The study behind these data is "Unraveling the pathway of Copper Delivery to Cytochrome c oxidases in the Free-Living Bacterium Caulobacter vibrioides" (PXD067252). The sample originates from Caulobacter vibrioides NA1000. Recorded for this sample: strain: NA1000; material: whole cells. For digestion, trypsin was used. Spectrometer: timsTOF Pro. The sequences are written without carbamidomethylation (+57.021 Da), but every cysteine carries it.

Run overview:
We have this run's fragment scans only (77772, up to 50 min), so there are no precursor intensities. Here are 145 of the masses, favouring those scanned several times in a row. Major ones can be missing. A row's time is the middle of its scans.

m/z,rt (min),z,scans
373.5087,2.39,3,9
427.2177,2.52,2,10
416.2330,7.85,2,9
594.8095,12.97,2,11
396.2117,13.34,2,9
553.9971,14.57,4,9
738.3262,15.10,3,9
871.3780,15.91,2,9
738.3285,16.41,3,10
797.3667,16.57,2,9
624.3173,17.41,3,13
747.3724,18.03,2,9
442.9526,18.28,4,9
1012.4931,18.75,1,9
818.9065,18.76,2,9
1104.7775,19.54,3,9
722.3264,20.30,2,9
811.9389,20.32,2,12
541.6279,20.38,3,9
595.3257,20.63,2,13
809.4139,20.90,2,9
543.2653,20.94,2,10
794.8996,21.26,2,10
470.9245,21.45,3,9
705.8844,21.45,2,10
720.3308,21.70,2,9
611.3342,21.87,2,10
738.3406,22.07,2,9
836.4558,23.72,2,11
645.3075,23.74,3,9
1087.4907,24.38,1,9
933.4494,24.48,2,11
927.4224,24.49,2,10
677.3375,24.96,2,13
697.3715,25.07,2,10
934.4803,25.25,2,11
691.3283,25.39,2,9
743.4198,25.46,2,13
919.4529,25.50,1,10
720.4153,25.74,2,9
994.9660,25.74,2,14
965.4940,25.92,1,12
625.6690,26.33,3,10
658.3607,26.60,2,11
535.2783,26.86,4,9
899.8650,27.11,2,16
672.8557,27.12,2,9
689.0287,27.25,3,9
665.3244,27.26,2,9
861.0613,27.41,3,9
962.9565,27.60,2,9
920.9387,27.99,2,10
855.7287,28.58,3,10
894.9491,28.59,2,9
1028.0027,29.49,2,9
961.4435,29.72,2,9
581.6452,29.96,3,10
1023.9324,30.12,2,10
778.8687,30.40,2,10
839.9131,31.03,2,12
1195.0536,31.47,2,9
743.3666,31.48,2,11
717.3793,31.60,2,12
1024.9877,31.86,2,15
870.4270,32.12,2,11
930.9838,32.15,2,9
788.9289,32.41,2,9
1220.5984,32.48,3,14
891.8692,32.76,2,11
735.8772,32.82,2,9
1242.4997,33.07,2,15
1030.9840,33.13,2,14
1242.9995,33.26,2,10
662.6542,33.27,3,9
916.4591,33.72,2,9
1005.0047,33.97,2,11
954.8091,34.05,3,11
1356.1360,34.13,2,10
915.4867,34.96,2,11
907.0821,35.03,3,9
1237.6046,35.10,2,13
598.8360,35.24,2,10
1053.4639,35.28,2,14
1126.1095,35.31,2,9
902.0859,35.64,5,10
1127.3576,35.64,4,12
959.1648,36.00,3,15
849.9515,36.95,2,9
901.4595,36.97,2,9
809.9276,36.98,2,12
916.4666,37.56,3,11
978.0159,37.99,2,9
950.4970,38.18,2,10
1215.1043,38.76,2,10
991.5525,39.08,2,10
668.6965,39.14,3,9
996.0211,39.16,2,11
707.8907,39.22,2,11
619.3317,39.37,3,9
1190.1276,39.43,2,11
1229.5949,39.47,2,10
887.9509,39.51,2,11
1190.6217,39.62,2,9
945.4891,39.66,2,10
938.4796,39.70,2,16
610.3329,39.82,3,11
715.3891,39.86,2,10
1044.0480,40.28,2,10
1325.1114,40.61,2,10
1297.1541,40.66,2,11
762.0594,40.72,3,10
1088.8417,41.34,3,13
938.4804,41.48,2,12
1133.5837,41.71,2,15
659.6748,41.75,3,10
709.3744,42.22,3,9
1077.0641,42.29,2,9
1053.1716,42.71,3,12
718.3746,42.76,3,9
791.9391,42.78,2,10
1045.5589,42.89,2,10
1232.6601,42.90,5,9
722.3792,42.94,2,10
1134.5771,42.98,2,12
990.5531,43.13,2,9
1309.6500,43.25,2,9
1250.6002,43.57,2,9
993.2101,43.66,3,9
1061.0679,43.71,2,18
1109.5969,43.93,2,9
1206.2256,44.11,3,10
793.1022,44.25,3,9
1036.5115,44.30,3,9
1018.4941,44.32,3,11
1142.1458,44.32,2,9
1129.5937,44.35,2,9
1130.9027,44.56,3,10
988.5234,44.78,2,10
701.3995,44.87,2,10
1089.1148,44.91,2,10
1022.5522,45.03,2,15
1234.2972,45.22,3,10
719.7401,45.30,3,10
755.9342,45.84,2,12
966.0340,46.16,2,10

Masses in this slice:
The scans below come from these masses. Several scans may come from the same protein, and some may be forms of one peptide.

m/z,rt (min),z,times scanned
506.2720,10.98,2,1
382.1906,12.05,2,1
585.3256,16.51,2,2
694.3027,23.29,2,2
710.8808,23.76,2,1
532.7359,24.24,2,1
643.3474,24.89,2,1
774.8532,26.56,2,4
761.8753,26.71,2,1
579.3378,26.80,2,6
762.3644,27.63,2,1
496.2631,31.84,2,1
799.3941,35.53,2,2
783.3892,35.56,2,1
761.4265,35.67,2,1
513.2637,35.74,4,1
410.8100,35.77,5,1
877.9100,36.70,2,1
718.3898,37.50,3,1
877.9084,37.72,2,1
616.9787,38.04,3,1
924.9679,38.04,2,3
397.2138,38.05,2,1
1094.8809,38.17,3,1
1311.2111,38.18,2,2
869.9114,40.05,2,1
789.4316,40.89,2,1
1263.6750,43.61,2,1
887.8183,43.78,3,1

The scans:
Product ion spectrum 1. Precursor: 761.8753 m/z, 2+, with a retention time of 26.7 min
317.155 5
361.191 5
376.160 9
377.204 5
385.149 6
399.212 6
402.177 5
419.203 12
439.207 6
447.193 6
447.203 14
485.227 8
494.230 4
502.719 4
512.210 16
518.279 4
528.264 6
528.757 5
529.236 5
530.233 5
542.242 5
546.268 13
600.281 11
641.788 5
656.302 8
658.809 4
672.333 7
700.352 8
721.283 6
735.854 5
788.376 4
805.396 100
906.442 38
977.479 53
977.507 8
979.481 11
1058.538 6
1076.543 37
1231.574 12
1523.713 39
Leading candidate: ANNFVATPAGNGAYR - 90%
Protein: Type II secretion pathway protein D (pulD, A0A0H3C3Y1)
Annotated peaks: y8 = 805.396, y9 = 906.442, y10 = 977.479, y11 = 1076.543, b4 = 447.203, b5 = 546.268, y8-NH3 = 788.376, y11-H2O = 1058.538, b5-NH3 = 529.236, b6-NH3 = 600.281, a4 = 419.203, internal NNF = 376.160

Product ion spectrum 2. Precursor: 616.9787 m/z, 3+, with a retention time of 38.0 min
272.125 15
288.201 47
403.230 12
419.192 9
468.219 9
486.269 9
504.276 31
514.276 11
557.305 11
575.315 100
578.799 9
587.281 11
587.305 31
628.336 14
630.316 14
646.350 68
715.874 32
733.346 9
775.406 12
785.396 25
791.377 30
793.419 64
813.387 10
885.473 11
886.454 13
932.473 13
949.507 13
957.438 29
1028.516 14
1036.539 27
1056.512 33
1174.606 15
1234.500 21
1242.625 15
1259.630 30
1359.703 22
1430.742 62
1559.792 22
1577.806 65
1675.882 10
Leading candidate: GDVFAVSHSGVFAATDLR - 99%
Protein: Beta-barrel assembly machine (BAM) protein BamB (bamB, A0A0H3C8T6)
Annotated peaks: y2 = 288.201, y3 = 403.230, y4 = 504.276, y5 = 575.315, y6 = 646.350, y7 = 793.419, y9 = 949.507, y10 = 1036.539, y11²⁺ = 587.305, y13 = 1359.703, y14 = 1430.742, y14²⁺ = 715.874, y15 = 1577.806, b3 = 272.125, b4 = 419.192, b8 = 813.387, b10 = 957.438, b11 = 1056.512, y4-H2O = 486.269, y5-H2O = 557.305, y6-H2O = 628.336, y7-H2O = 775.406, y9-NH3 = 932.473, y12-H2O = 1242.625, y15-H2O = 1559.792, a8 = 785.396, a11 = 1028.516

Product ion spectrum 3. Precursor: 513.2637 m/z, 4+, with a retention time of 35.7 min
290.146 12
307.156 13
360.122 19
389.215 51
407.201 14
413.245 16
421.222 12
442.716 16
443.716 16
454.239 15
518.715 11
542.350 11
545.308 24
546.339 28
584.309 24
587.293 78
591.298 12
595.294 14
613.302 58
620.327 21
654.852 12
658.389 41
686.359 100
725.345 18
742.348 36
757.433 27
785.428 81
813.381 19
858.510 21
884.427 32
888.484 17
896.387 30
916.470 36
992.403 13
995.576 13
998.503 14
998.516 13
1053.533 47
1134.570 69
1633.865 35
Leading candidate: AFRPDVVMHLAAESHVDR - 99%
Protein: dTDP-glucose 4,6-dehydratase (rfbB, A0A0H3CDX1)
Annotated peaks: y2 = 290.146, y3 = 389.215, y5 = 613.302, y5²⁺ = 307.156, y6 = 742.348, y7 = 813.381, y7²⁺ = 407.201, y8 = 884.427, y8²⁺ = 442.716, y10 = 1134.570, b5 = 587.293, b6 = 686.359, b7 = 785.428, b8 = 916.470, b9 = 1053.533, b12²⁺ = 654.852, y5-H2O = 595.294, a7 = 757.433

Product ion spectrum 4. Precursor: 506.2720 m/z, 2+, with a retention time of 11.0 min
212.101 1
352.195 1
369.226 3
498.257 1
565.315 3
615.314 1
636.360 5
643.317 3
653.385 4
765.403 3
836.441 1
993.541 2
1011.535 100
Leading candidate: ASAEAGRPPR - 60%
Protein: PadR-family transcriptional regulator (CCNA_03287, A0A0H3CCX3), if the peptide is right
Annotated peaks: y3 = 369.226, y6 = 653.385, b7 = 643.317, y3-NH3 = 352.195, y5-NH3 = 565.315, y6-NH3 = 636.360, y7-NH3 = 765.403, y8-NH3 = 836.441, b3-H2O = 212.101, p = 1011.535

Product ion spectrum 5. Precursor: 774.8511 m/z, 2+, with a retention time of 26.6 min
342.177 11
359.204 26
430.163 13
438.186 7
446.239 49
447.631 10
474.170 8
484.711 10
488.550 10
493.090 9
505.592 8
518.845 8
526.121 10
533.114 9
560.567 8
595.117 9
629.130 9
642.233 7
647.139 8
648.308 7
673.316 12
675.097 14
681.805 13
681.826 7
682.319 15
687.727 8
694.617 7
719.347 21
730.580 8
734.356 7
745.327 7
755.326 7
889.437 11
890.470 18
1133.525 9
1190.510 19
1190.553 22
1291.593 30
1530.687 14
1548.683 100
Leading candidate: GEATGDEIGCISPSR - 99%
Protein: Glutathione S-transferase (CCNA_02569, A0A0H3CA44)
Annotated peaks: y3 = 359.204, y4 = 446.239, y6 = 719.347, y10 = 1133.525, y11 = 1190.553, y12 = 1291.593, y13²⁺ = 681.826, b12 = 1190.510, y3-NH3 = 342.177, y13-NH3²⁺ = 673.316, b7-H2O = 642.233, b8-H2O = 755.326

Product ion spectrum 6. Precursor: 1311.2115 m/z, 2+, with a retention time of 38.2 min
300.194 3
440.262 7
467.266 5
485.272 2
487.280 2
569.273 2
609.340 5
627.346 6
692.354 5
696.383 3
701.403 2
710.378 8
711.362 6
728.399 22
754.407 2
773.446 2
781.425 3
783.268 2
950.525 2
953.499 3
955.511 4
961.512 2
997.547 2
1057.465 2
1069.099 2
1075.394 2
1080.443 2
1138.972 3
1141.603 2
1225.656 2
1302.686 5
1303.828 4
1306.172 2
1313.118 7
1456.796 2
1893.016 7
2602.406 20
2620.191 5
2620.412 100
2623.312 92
Leading candidate: no reliable match
A peptide near this m/z would explain some peaks: VANSLAATPQPPAPILEPSAPSAPPAR [z=2] - y4 = 440.262, b5 = 485.272, b7 = 627.346, b8 = 728.399, b10 = 953.499, y19 = 1893.016

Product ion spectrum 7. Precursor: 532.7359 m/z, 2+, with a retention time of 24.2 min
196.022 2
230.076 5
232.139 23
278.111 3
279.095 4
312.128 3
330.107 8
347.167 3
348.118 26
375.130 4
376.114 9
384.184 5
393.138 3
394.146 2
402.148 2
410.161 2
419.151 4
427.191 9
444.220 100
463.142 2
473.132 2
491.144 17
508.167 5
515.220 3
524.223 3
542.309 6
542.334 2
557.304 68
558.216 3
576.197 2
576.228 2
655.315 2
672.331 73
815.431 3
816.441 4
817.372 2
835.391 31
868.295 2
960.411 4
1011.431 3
Leading candidate: DNYDLPDGR - 99%
Protein: Putative phosphoribosylaminoimidazole-succinocarboxamide synthase 2 (purC2, Q9A3G2)
Annotated peaks: y2 = 232.139, y3 = 347.167, y4 = 444.220, y5 = 557.304, y6 = 672.331, y7 = 835.391, b2 = 230.076, b3 = 393.138, b4 = 508.167, y4-NH3 = 427.191, b3-H2O = 375.130, b3-NH3 = 376.114, b4-NH3 = 491.144, p-NH3²⁺ = 524.223, internal NY = 278.111, internal YD = 279.095

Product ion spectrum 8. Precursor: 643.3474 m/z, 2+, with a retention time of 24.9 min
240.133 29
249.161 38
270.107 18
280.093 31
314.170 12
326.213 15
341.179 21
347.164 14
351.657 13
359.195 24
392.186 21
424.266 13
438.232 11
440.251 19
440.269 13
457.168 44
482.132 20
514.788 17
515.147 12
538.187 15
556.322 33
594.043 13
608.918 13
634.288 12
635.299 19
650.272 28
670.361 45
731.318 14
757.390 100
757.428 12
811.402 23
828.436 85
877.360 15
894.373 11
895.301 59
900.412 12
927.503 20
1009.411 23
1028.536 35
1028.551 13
Leading candidate: GTVTVASNGPLNR - 99%
Protein: Type II secretion pathway protein D (pulD, A0A0H3C3Y1)
Annotated peaks: y5 = 556.322, y6 = 670.361, y7 = 757.390, y8 = 828.436, y9 = 927.503, y10 = 1028.551, y10²⁺ = 514.788, b4 = 359.195, y8-NH3 = 811.402, b3-H2O = 240.133, b4-H2O = 341.179, b5-H2O = 440.251

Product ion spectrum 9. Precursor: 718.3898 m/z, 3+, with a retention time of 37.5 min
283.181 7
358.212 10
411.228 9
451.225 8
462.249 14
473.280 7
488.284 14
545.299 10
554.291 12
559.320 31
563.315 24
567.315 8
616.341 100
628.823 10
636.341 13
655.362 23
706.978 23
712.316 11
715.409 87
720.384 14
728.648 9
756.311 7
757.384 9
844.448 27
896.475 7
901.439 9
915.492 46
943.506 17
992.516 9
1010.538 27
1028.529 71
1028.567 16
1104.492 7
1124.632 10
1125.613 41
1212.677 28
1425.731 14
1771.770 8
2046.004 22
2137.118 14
Leading candidate: unknown

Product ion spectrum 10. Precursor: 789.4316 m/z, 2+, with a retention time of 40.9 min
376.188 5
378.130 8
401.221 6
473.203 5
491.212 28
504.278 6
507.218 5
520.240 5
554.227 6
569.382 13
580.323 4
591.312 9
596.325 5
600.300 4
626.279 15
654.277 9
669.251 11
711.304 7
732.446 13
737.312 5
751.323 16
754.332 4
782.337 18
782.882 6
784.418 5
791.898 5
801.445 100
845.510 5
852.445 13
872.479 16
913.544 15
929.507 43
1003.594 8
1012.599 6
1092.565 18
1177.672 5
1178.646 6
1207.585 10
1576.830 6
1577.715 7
Leading candidate: ETGLSSGTLYPLLAR - 90%
Protein: PadR-family transcriptional regulator (CCNA_03287, A0A0H3CCX3)
Annotated peaks: y5 = 569.382, y6 = 732.446, y7 = 845.510, y9 = 1003.594, y11 = 1177.672, y11-H2O²⁺ = 580.323

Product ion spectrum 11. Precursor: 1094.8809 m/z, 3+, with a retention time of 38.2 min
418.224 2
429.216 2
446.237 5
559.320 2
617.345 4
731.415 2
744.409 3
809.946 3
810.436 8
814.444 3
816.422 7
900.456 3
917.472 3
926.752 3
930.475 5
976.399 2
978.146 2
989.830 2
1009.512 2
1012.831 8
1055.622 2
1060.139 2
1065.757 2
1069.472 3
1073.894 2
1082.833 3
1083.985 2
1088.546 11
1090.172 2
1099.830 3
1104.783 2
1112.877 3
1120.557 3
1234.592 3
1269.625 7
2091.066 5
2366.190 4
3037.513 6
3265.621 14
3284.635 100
Leading candidate: FVAQIDAATGAM(+15.99)GWTQPTSTPIHAAPTVVDGR - 90%
Protein: Beta-barrel assembly machine (BAM) protein BamB (bamB, A0A0H3C8T6)
Annotated peaks: y8 = 814.444, y16²⁺ = 809.946, y20 = 2091.066, y23 = 2366.190, y25²⁺ = 1269.625, y30³⁺ = 1012.831, b4 = 446.237, b5 = 559.320, b8 = 816.422, b9 = 917.472, b4-NH3 = 429.216, b9-NH3 = 900.456

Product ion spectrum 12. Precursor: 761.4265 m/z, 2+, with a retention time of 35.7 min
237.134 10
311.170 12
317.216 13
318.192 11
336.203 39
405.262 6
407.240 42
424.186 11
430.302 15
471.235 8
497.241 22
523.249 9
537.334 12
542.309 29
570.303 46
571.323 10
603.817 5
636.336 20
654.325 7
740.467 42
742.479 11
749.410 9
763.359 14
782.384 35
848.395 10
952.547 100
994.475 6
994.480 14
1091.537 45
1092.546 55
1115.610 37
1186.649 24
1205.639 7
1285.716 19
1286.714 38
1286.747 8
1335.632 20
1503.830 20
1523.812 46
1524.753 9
Leading candidate: HVVAYPDPNVLIGK - 99%
Protein: Putative phosphoribosylaminoimidazole-succinocarboxamide synthase 2 (purC2, Q9A3G2)
Annotated peaks: y3 = 317.216, y4 = 430.302, y7 = 740.467, y9 = 952.547, y10 = 1115.610, y11 = 1186.649, y12 = 1285.716, b2 = 237.134, b3 = 336.203, b4 = 407.240, b5 = 570.303, b7 = 782.384, b9²⁺ = 497.241, b10 = 1092.546, b11 = 1205.639, b3-H2O = 318.192, a5 = 542.309, internal PNV = 311.170, internal PDPN = 424.186, internal PDPNV = 523.249, internal PDPNVL = 636.336

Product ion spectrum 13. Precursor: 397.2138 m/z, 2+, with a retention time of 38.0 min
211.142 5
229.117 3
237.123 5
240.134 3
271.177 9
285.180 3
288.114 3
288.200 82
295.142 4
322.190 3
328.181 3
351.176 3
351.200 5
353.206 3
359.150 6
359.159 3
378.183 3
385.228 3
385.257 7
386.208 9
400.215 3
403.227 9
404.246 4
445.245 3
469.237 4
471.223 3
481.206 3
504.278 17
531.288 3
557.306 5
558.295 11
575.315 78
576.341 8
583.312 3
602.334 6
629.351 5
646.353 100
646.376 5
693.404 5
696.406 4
Against scan 2, this peptide measures about 1055.50 Da lighter. Shared peaks include that scan's y2, y3, y4, y5 and y6.
Leading candidate: FAATDLR - 99%
Protein: Beta-barrel assembly machine (BAM) protein BamB (bamB, A0A0H3C8T6)
Annotated peaks: y2 = 288.200, y3 = 403.227, y4 = 504.278, y5 = 575.315, y6 = 646.353, y2-NH3 = 271.177, y3-NH3 = 386.208, y5-H2O = 557.306, y5-NH3 = 558.295, internal DL = 229.117

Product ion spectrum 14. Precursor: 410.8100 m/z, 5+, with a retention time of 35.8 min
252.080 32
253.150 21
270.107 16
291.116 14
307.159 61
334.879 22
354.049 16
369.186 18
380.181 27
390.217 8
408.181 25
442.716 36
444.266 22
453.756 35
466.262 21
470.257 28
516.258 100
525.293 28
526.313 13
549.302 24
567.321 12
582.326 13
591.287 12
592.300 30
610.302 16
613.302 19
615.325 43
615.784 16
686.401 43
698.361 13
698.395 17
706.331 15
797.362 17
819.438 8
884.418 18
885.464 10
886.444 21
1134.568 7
The same neutral mass as scan 3, in a different charge state and at about the same time. Recurring here: scan 3's y5, y5²⁺, y8, y8²⁺ and y10.
Leading candidate: AFRPDVVMHLAAESHVDR - 60%
Protein: dTDP-glucose 4,6-dehydratase (rfbB, A0A0H3CDX1), if the peptide is right
Annotated peaks: y5 = 613.302, y5²⁺ = 307.159, y8 = 884.418, y8²⁺ = 442.716, y10 = 1134.568

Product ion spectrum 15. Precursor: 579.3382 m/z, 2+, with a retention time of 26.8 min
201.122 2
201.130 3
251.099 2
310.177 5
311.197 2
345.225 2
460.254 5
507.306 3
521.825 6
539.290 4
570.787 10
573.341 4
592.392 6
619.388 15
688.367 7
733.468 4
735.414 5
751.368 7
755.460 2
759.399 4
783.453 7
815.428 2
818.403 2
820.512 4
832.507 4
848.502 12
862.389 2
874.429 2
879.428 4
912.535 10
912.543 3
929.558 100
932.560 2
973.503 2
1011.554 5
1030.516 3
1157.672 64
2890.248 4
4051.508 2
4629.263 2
Leading candidate: DIPGRPVIYK - 99%
Protein: Beta-barrel assembly machine (BAM) protein BamB (bamB, A0A0H3C8T6)
Annotated peaks: y2 = 310.177, y5 = 619.388, y7 = 832.507, y8 = 929.558, y9²⁺ = 521.825, b5 = 539.290, b7 = 735.414, b8 = 848.502, y8-NH3 = 912.535, a2 = 201.122, p = 1157.672, internal PGRPV = 507.306

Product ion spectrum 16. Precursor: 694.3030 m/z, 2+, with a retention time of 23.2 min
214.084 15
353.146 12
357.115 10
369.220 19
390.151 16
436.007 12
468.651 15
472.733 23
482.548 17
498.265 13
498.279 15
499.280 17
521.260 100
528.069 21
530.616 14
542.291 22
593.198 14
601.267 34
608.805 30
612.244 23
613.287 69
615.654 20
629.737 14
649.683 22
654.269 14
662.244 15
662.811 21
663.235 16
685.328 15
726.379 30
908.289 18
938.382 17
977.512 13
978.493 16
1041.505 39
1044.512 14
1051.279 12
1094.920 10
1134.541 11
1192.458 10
Leading candidate: GECPM(+15.99)ALDEPPR - 99%
Protein: Glutathione S-transferase (CCNA_02569, A0A0H3CA44)
Annotated peaks: y3 = 369.220, y4 = 498.265, y5 = 613.287, y6 = 726.379, y8²⁺ = 472.733, y9 = 1041.505, y9²⁺ = 521.260, y10²⁺ = 601.267

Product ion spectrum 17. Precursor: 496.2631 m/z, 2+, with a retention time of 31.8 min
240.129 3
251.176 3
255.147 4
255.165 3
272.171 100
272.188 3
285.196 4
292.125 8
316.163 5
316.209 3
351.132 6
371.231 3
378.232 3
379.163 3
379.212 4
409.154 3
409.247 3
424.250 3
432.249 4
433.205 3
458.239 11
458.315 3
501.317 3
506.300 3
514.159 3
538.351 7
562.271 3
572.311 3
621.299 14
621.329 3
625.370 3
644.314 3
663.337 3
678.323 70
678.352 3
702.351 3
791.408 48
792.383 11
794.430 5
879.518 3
Leading candidate: SLLGYADPR - 99%
Protein: FtsB-related septum formation initiator (ftsB, A0A0H3C891)
Annotated peaks: y2 = 272.171, y4 = 458.239, y5 = 621.299, y6 = 678.323, y7 = 791.408, b4 = 371.231, y2-NH3 = 255.147, b7-H2O = 702.351

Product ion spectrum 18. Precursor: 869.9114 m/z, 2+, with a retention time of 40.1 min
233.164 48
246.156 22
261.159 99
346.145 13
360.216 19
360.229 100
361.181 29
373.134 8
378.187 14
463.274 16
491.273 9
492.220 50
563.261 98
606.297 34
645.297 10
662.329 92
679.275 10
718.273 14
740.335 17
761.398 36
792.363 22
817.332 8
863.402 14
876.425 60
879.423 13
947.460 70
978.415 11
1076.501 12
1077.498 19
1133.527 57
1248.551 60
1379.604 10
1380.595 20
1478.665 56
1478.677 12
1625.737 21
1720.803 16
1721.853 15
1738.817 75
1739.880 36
Leading candidate: IFVMDGEADVVAMDAR - 99%
Protein: Beta-barrel assembly machine (BAM) protein BamB (bamB, A0A0H3C8T6)
Annotated peaks: y2 = 246.156, y3 = 361.181, y4 = 492.220, y5 = 563.261, y6 = 662.329, y7 = 761.398, y8 = 876.425, y9 = 947.460, y10 = 1076.501, y11 = 1133.527, y12 = 1248.551, y13 = 1379.604, y14 = 1478.665, y15 = 1625.737, b2 = 261.159, b3 = 360.229, b4 = 491.273, b5 = 606.297, b7 = 792.363, b8 = 863.402, b9 = 978.415, b10 = 1077.498, b6-H2O = 645.297, a2 = 233.164, a4 = 463.274, p = 1738.817, internal VMD = 346.145, internal DGEA = 373.134, internal FVM = 378.187

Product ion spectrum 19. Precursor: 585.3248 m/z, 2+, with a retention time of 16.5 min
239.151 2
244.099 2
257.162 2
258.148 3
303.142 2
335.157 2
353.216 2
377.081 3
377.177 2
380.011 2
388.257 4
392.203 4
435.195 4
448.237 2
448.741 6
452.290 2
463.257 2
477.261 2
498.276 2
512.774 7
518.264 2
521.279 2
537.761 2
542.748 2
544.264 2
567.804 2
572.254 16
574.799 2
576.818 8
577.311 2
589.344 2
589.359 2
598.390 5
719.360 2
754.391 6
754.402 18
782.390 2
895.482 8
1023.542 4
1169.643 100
Leading candidate: YRDHPLLQK - 99%
Protein: Dimeric ferredoxin-like protein (CCNA_02350, A0A0H3C9L3)
Annotated peaks: y3 = 388.257, y5 = 598.390, b3 = 435.195, b4 = 572.254, b5²⁺ = 335.157, b6 = 782.390, b7 = 895.482, b7²⁺ = 448.237, b8 = 1023.542, y2-H2O = 257.162, y2-NH3 = 258.148, b2-NH3 = 303.142, a4 = 544.264, a6 = 754.391, p-NH3²⁺ = 576.818, p = 1169.643

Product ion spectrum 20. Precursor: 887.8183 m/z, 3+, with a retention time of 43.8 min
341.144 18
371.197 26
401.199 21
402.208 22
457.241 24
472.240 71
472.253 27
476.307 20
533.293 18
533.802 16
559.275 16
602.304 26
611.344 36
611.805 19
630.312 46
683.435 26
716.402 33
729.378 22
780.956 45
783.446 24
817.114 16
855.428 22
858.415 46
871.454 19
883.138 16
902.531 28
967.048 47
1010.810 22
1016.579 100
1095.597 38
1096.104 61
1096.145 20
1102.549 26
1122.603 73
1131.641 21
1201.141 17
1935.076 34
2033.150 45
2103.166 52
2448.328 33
Leading candidate: TLDAASAVEMLKPLVGPQGQVVANPR - 90%
Protein: Type II secretion pathway protein D (pulD, A0A0H3C3Y1)
Annotated peaks: y7 = 783.446, y10²⁺ = 533.293, y11 = 1122.603, y12²⁺ = 611.344, y14²⁺ = 716.402, y17²⁺ = 902.531, y18²⁺ = 967.048, y19²⁺ = 1016.579, y20 = 2103.166, y21²⁺ = 1095.597, b4 = 401.199, b5 = 472.240, b6 = 559.275, b7 = 630.312, b8 = 729.378, b9 = 858.415, b11 = 1102.549, y21²⁺ isotope = 1096.104

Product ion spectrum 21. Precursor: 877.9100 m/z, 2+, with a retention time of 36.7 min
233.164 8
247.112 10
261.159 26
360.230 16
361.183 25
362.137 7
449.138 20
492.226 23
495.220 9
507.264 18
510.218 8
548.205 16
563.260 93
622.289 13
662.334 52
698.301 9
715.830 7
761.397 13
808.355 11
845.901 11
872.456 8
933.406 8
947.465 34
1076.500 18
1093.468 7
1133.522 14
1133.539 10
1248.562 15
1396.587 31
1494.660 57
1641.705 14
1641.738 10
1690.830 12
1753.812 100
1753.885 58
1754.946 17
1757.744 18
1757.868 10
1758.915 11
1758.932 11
Compared with scan 18, the neutral mass is about 16.00 Da heavier. The peaks in common include that scan's y4, y5, y6, y7, y9, y10, y11 and y12. Moved by the same mass: scan 18's b4 to 507.264, b5 to 622.289, b7 to 808.355, y14 to 1494.660, y15 to 1641.738.
Leading candidate: IFVM(+15.99)DGEADVVAMDAR - 99%
Protein: Beta-barrel assembly machine (BAM) protein BamB (bamB, A0A0H3C8T6)
Annotated peaks: y3 = 361.183, y4 = 492.226, y5 = 563.260, y6 = 662.334, y7 = 761.397, y9 = 947.465, y10 = 1076.500, y11 = 1133.522, y12 = 1248.562, y13²⁺ = 698.301, y14 = 1494.660, y15 = 1641.738, b2 = 261.159, b3 = 360.230, b4 = 507.264, b5 = 622.289, b7 = 808.355, b10 = 1093.468, a2 = 233.164, internal VM(+15.99) = 247.112, internal VM(+15.99)D = 362.137

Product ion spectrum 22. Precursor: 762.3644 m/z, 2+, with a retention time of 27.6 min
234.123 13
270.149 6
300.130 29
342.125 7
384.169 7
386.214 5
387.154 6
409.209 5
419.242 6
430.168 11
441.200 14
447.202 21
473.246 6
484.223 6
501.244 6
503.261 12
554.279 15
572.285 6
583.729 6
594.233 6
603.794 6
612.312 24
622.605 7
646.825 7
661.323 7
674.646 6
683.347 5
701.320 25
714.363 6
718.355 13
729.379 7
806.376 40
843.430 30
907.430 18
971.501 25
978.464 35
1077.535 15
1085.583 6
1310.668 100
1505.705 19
Leading candidate: ANNFVATPAGN(+0.98)GAYR - 40%
Protein: Type II secretion pathway protein D (pulD, A0A0H3C3Y1), if the peptide is right
Annotated peaks: y8 = 806.376, y9 = 907.430, y10 = 978.464, y11 = 1077.535, b3 = 300.130, b4 = 447.202, b7 = 718.355, y12-H2O²⁺ = 603.794, y13-NH3²⁺ = 661.323, b4-NH3 = 430.168, b7-NH3 = 701.320

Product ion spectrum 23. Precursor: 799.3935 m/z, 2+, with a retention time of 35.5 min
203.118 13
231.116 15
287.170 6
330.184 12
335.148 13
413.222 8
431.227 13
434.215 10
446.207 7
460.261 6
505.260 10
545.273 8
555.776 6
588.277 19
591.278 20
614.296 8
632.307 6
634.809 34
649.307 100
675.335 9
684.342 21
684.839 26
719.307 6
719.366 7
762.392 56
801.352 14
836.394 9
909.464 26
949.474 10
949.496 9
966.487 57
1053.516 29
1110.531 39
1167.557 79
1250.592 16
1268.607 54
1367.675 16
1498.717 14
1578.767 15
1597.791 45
Leading candidate: VMVTGGSGFIGSAVCR - 99%
Protein: dTDP-glucose 4,6-dehydratase (rfbB, A0A0H3CDX1)
Annotated peaks: y2 = 335.148, y3 = 434.215, y4 = 505.260, y6 = 649.307, y7 = 762.392, y8 = 909.464, y9 = 966.487, y10 = 1053.516, y11 = 1110.531, y11²⁺ = 555.776, y12 = 1167.557, y13 = 1268.607, y13²⁺ = 634.809, y14 = 1367.675, y14²⁺ = 684.342, y15 = 1498.717, b2 = 231.116, b3 = 330.184, b4 = 431.227, b6 = 545.273, b7 = 632.307, b9 = 836.394, b10 = 949.474, y13-H2O = 1250.592, y14-H2O²⁺ = 675.335, b4-H2O = 413.222, b7-H2O = 614.296, a2 = 203.118, p = 1597.791, y14²⁺ isotope = 684.839

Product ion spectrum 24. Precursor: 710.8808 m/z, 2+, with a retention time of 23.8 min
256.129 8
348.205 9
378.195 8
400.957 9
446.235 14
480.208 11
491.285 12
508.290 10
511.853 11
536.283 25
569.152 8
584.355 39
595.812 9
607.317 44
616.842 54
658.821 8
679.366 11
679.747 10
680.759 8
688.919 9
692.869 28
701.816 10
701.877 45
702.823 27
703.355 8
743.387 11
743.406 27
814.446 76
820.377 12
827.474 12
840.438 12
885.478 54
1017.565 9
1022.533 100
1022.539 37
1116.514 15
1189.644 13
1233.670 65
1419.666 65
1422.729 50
Leading candidate: STPIHAAPTVVDGR - 99%
Protein: Beta-barrel assembly machine (BAM) protein BamB (bamB, A0A0H3C8T6)
Annotated peaks: y4 = 446.235, y7 = 743.406, y8 = 814.446, y9 = 885.478, y10 = 1022.539, y12²⁺ = 616.842, b5 = 536.283, b6 = 607.317, a5 = 508.290, p-H2O²⁺ = 701.877, internal PIH = 348.205

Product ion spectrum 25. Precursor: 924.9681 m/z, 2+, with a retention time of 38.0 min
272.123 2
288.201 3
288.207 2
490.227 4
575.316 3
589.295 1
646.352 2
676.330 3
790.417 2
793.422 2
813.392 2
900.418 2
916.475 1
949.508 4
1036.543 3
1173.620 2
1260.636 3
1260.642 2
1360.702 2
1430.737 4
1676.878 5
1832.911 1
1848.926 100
The same neutral mass as scan 2, in a different charge state and at about the same time. Shared peaks include that scan's b8, y2, y5, y6, y7, y9, y10 and y14.
Leading candidate: GDVFAVSHSGVFAATDLR - 99%
Protein: Beta-barrel assembly machine (BAM) protein BamB (bamB, A0A0H3C8T6)
Annotated peaks: y2 = 288.201, y5 = 575.316, y6 = 646.352, y7 = 793.422, y9 = 949.508, y10 = 1036.543, y12 = 1260.636, y14 = 1430.737, y16 = 1676.878, b3 = 272.123, b5 = 490.227, b6 = 589.295, b7 = 676.330, b8 = 813.392, b9 = 900.418, p = 1848.926

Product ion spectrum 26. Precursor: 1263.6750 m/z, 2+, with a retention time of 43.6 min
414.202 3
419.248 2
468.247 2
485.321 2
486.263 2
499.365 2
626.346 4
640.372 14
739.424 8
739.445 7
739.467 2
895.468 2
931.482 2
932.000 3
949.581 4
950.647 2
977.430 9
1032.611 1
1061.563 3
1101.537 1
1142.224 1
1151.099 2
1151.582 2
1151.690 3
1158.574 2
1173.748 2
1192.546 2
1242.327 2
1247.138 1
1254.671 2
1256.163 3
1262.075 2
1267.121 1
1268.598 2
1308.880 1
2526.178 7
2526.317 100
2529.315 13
Leading candidate: ILVGQEVPITTGEVLGDSNANPFR - 90%
Protein: Type II secretion pathway protein D (pulD, A0A0H3C3Y1)
Annotated peaks: y3 = 419.248, y9 = 977.430, b6 = 640.372, b7 = 739.445, b9 = 949.581, b11 = 1151.690, b10-H2O = 1032.611, p-H2O²⁺ = 1254.671

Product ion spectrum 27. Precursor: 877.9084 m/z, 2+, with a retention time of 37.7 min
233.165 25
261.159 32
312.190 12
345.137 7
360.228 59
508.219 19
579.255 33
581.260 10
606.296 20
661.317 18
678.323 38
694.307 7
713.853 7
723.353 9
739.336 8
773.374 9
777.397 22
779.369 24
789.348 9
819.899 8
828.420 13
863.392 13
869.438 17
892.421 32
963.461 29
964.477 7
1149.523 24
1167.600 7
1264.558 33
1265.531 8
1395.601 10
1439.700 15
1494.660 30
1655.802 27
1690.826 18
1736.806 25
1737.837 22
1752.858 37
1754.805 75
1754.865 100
Same precursor as scan 21. A modification may sit on another residue here, which would move the fragments between the two sites. Recurring here: scan 21's b2, b3 and y14.
Leading candidate: IFVMDGEADVVAM(+15.99)DAR - 99%
Protein: Beta-barrel assembly machine (BAM) protein BamB (bamB, A0A0H3C8T6)
Annotated peaks: y4 = 508.219, y5 = 579.255, y6 = 678.323, y7 = 777.397, y8 = 892.421, y9 = 963.461, y11 = 1149.523, y12 = 1264.558, y13 = 1395.601, y14 = 1494.660, b2 = 261.159, b3 = 360.228, b5 = 606.296, b8 = 863.392, y8-CH4SO = 828.420, a2 = 233.165, p = 1754.805

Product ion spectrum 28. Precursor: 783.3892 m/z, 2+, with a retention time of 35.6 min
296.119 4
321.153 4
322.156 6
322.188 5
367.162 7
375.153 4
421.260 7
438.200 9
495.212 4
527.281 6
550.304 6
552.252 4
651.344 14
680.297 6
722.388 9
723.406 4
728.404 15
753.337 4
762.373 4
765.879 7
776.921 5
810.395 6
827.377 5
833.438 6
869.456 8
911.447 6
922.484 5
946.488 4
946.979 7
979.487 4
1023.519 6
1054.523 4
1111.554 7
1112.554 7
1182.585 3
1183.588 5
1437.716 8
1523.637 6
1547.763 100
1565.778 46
Leading candidate: QPSAAGGQFATEVFR - 99%
Protein: Type II secretion pathway protein D (pulD, A0A0H3C3Y1)
Annotated peaks: y2 = 322.188, y3 = 421.260, y4 = 550.304, y5 = 651.344, y6 = 722.388, y7 = 869.456, y9 = 1054.523, y10 = 1111.554, y11 = 1182.585, y14 = 1437.716, y8-H2O = 979.487, b3-NH3 = 296.119, b4-NH3 = 367.162, b5-NH3 = 438.200, b6-NH3 = 495.212, b7-NH3 = 552.252, b8-NH3 = 680.297, b9-NH3 = 827.377, p = 1565.778, y10 isotope = 1112.554

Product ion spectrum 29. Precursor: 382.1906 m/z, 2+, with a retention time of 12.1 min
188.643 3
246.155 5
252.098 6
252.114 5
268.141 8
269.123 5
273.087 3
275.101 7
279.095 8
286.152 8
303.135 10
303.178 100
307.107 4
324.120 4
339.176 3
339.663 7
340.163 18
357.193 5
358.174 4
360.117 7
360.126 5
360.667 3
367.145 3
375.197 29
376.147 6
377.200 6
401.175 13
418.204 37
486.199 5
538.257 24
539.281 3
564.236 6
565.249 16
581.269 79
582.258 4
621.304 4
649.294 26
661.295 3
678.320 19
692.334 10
Leading candidate: AAT(-18.01)YEAR - 90%
Protein: Putative phosphoribosylaminoimidazole-succinocarboxamide synthase 2 (purC2, Q9A3G2)
Annotated peaks: y2 = 246.155, y3 = 375.197, y4 = 538.257, y6 = 692.334, y3-NH3 = 358.174

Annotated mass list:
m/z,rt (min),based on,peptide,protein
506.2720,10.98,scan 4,ASAEAGRPPR (uncertain),"PadR-family transcriptional regulator (A0A0H3CCX3), if the peptide is right"
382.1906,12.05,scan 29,AAT(-18.01)YEAR,purC2
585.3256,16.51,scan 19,YRDHPLLQK,Dimeric ferredoxin-like protein (A0A0H3C9L3)
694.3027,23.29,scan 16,GECPM(+15.99)ALDEPPR,Glutathione S-transferase (A0A0H3CA44)
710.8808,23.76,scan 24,STPIHAAPTVVDGR,bamB
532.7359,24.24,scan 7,DNYDLPDGR,purC2
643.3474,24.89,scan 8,GTVTVASNGPLNR,pulD
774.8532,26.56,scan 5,GEATGDEIGCISPSR,Glutathione S-transferase (A0A0H3CA44)
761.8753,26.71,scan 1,ANNFVATPAGNGAYR,pulD
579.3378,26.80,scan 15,DIPGRPVIYK,bamB
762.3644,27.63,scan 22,ANNFVATPAGN(+0.98)GAYR (only a guess),"pulD, if the peptide is right"
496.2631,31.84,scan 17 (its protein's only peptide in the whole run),SLLGYADPR,ftsB (rests on one peptide)
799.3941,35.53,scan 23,VMVTGGSGFIGSAVCR,rfbB
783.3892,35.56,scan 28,QPSAAGGQFATEVFR,pulD
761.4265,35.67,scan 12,HVVAYPDPNVLIGK,purC2
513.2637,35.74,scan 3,AFRPDVVMHLAAESHVDR,rfbB
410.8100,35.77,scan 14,AFRPDVVMHLAAESHVDR (uncertain),"rfbB, if the peptide is right"
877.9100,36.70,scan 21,IFVM(+15.99)DGEADVVAMDAR,bamB
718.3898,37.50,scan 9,unassigned,-
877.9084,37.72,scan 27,IFVMDGEADVVAM(+15.99)DAR,bamB
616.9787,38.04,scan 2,GDVFAVSHSGVFAATDLR,bamB
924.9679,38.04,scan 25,GDVFAVSHSGVFAATDLR,bamB
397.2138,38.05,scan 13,FAATDLR,bamB
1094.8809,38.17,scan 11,FVAQIDAATGAM(+15.99)GWTQPTSTPIHAAPTVVDGR,bamB
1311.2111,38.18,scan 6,unassigned,-
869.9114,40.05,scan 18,IFVMDGEADVVAMDAR,bamB
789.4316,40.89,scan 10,ETGLSSGTLYPLLAR,PadR-family transcriptional regulator (A0A0H3CCX3)
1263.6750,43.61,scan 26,ILVGQEVPITTGEVLGDSNANPFR,pulD
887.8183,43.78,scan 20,TLDAASAVEMLKPLVGPQGQVVANPR,pulD

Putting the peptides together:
- Scans 1, 8, 20, 26 and 28: 5 peptides of Type II secretion pathway protein D (pulD, A0A0H3C3Y1). These scans cover residues 67-79, 92-106, 116-130, 133-158 and 491-514 of its 687 residues. Scan 22 may belong here too.
- Scans 2, 11, 13, 15, 18, 21, 24, 25 and 27: 6 peptides of Beta-barrel assembly machine (BAM) protein BamB (bamB, A0A0H3C8T6). These scans cover residues 131-146, 201-232 and 317-344 of its 476 residues.
- Scans 3 and 23: 2 peptides of dTDP-glucose 4,6-dehydratase (rfbB, A0A0H3CDX1). These scans cover residues 8-23 and 76-93 of its 356 residues. Scan 14 may belong here too.
- Scans 5 and 16: 2 peptides of Glutathione S-transferase (CCNA_02569, A0A0H3CA44). These scans cover residues 38-52 and 110-121 of its 209 residues.
- Scans 7, 12 and 29: 3 peptides of Putative phosphoribosylaminoimidazole-succinocarboxamide synthase 2 (purC2, Q9A3G2). These scans cover residues 27-35, 79-92 and 234-240 of its 320 residues.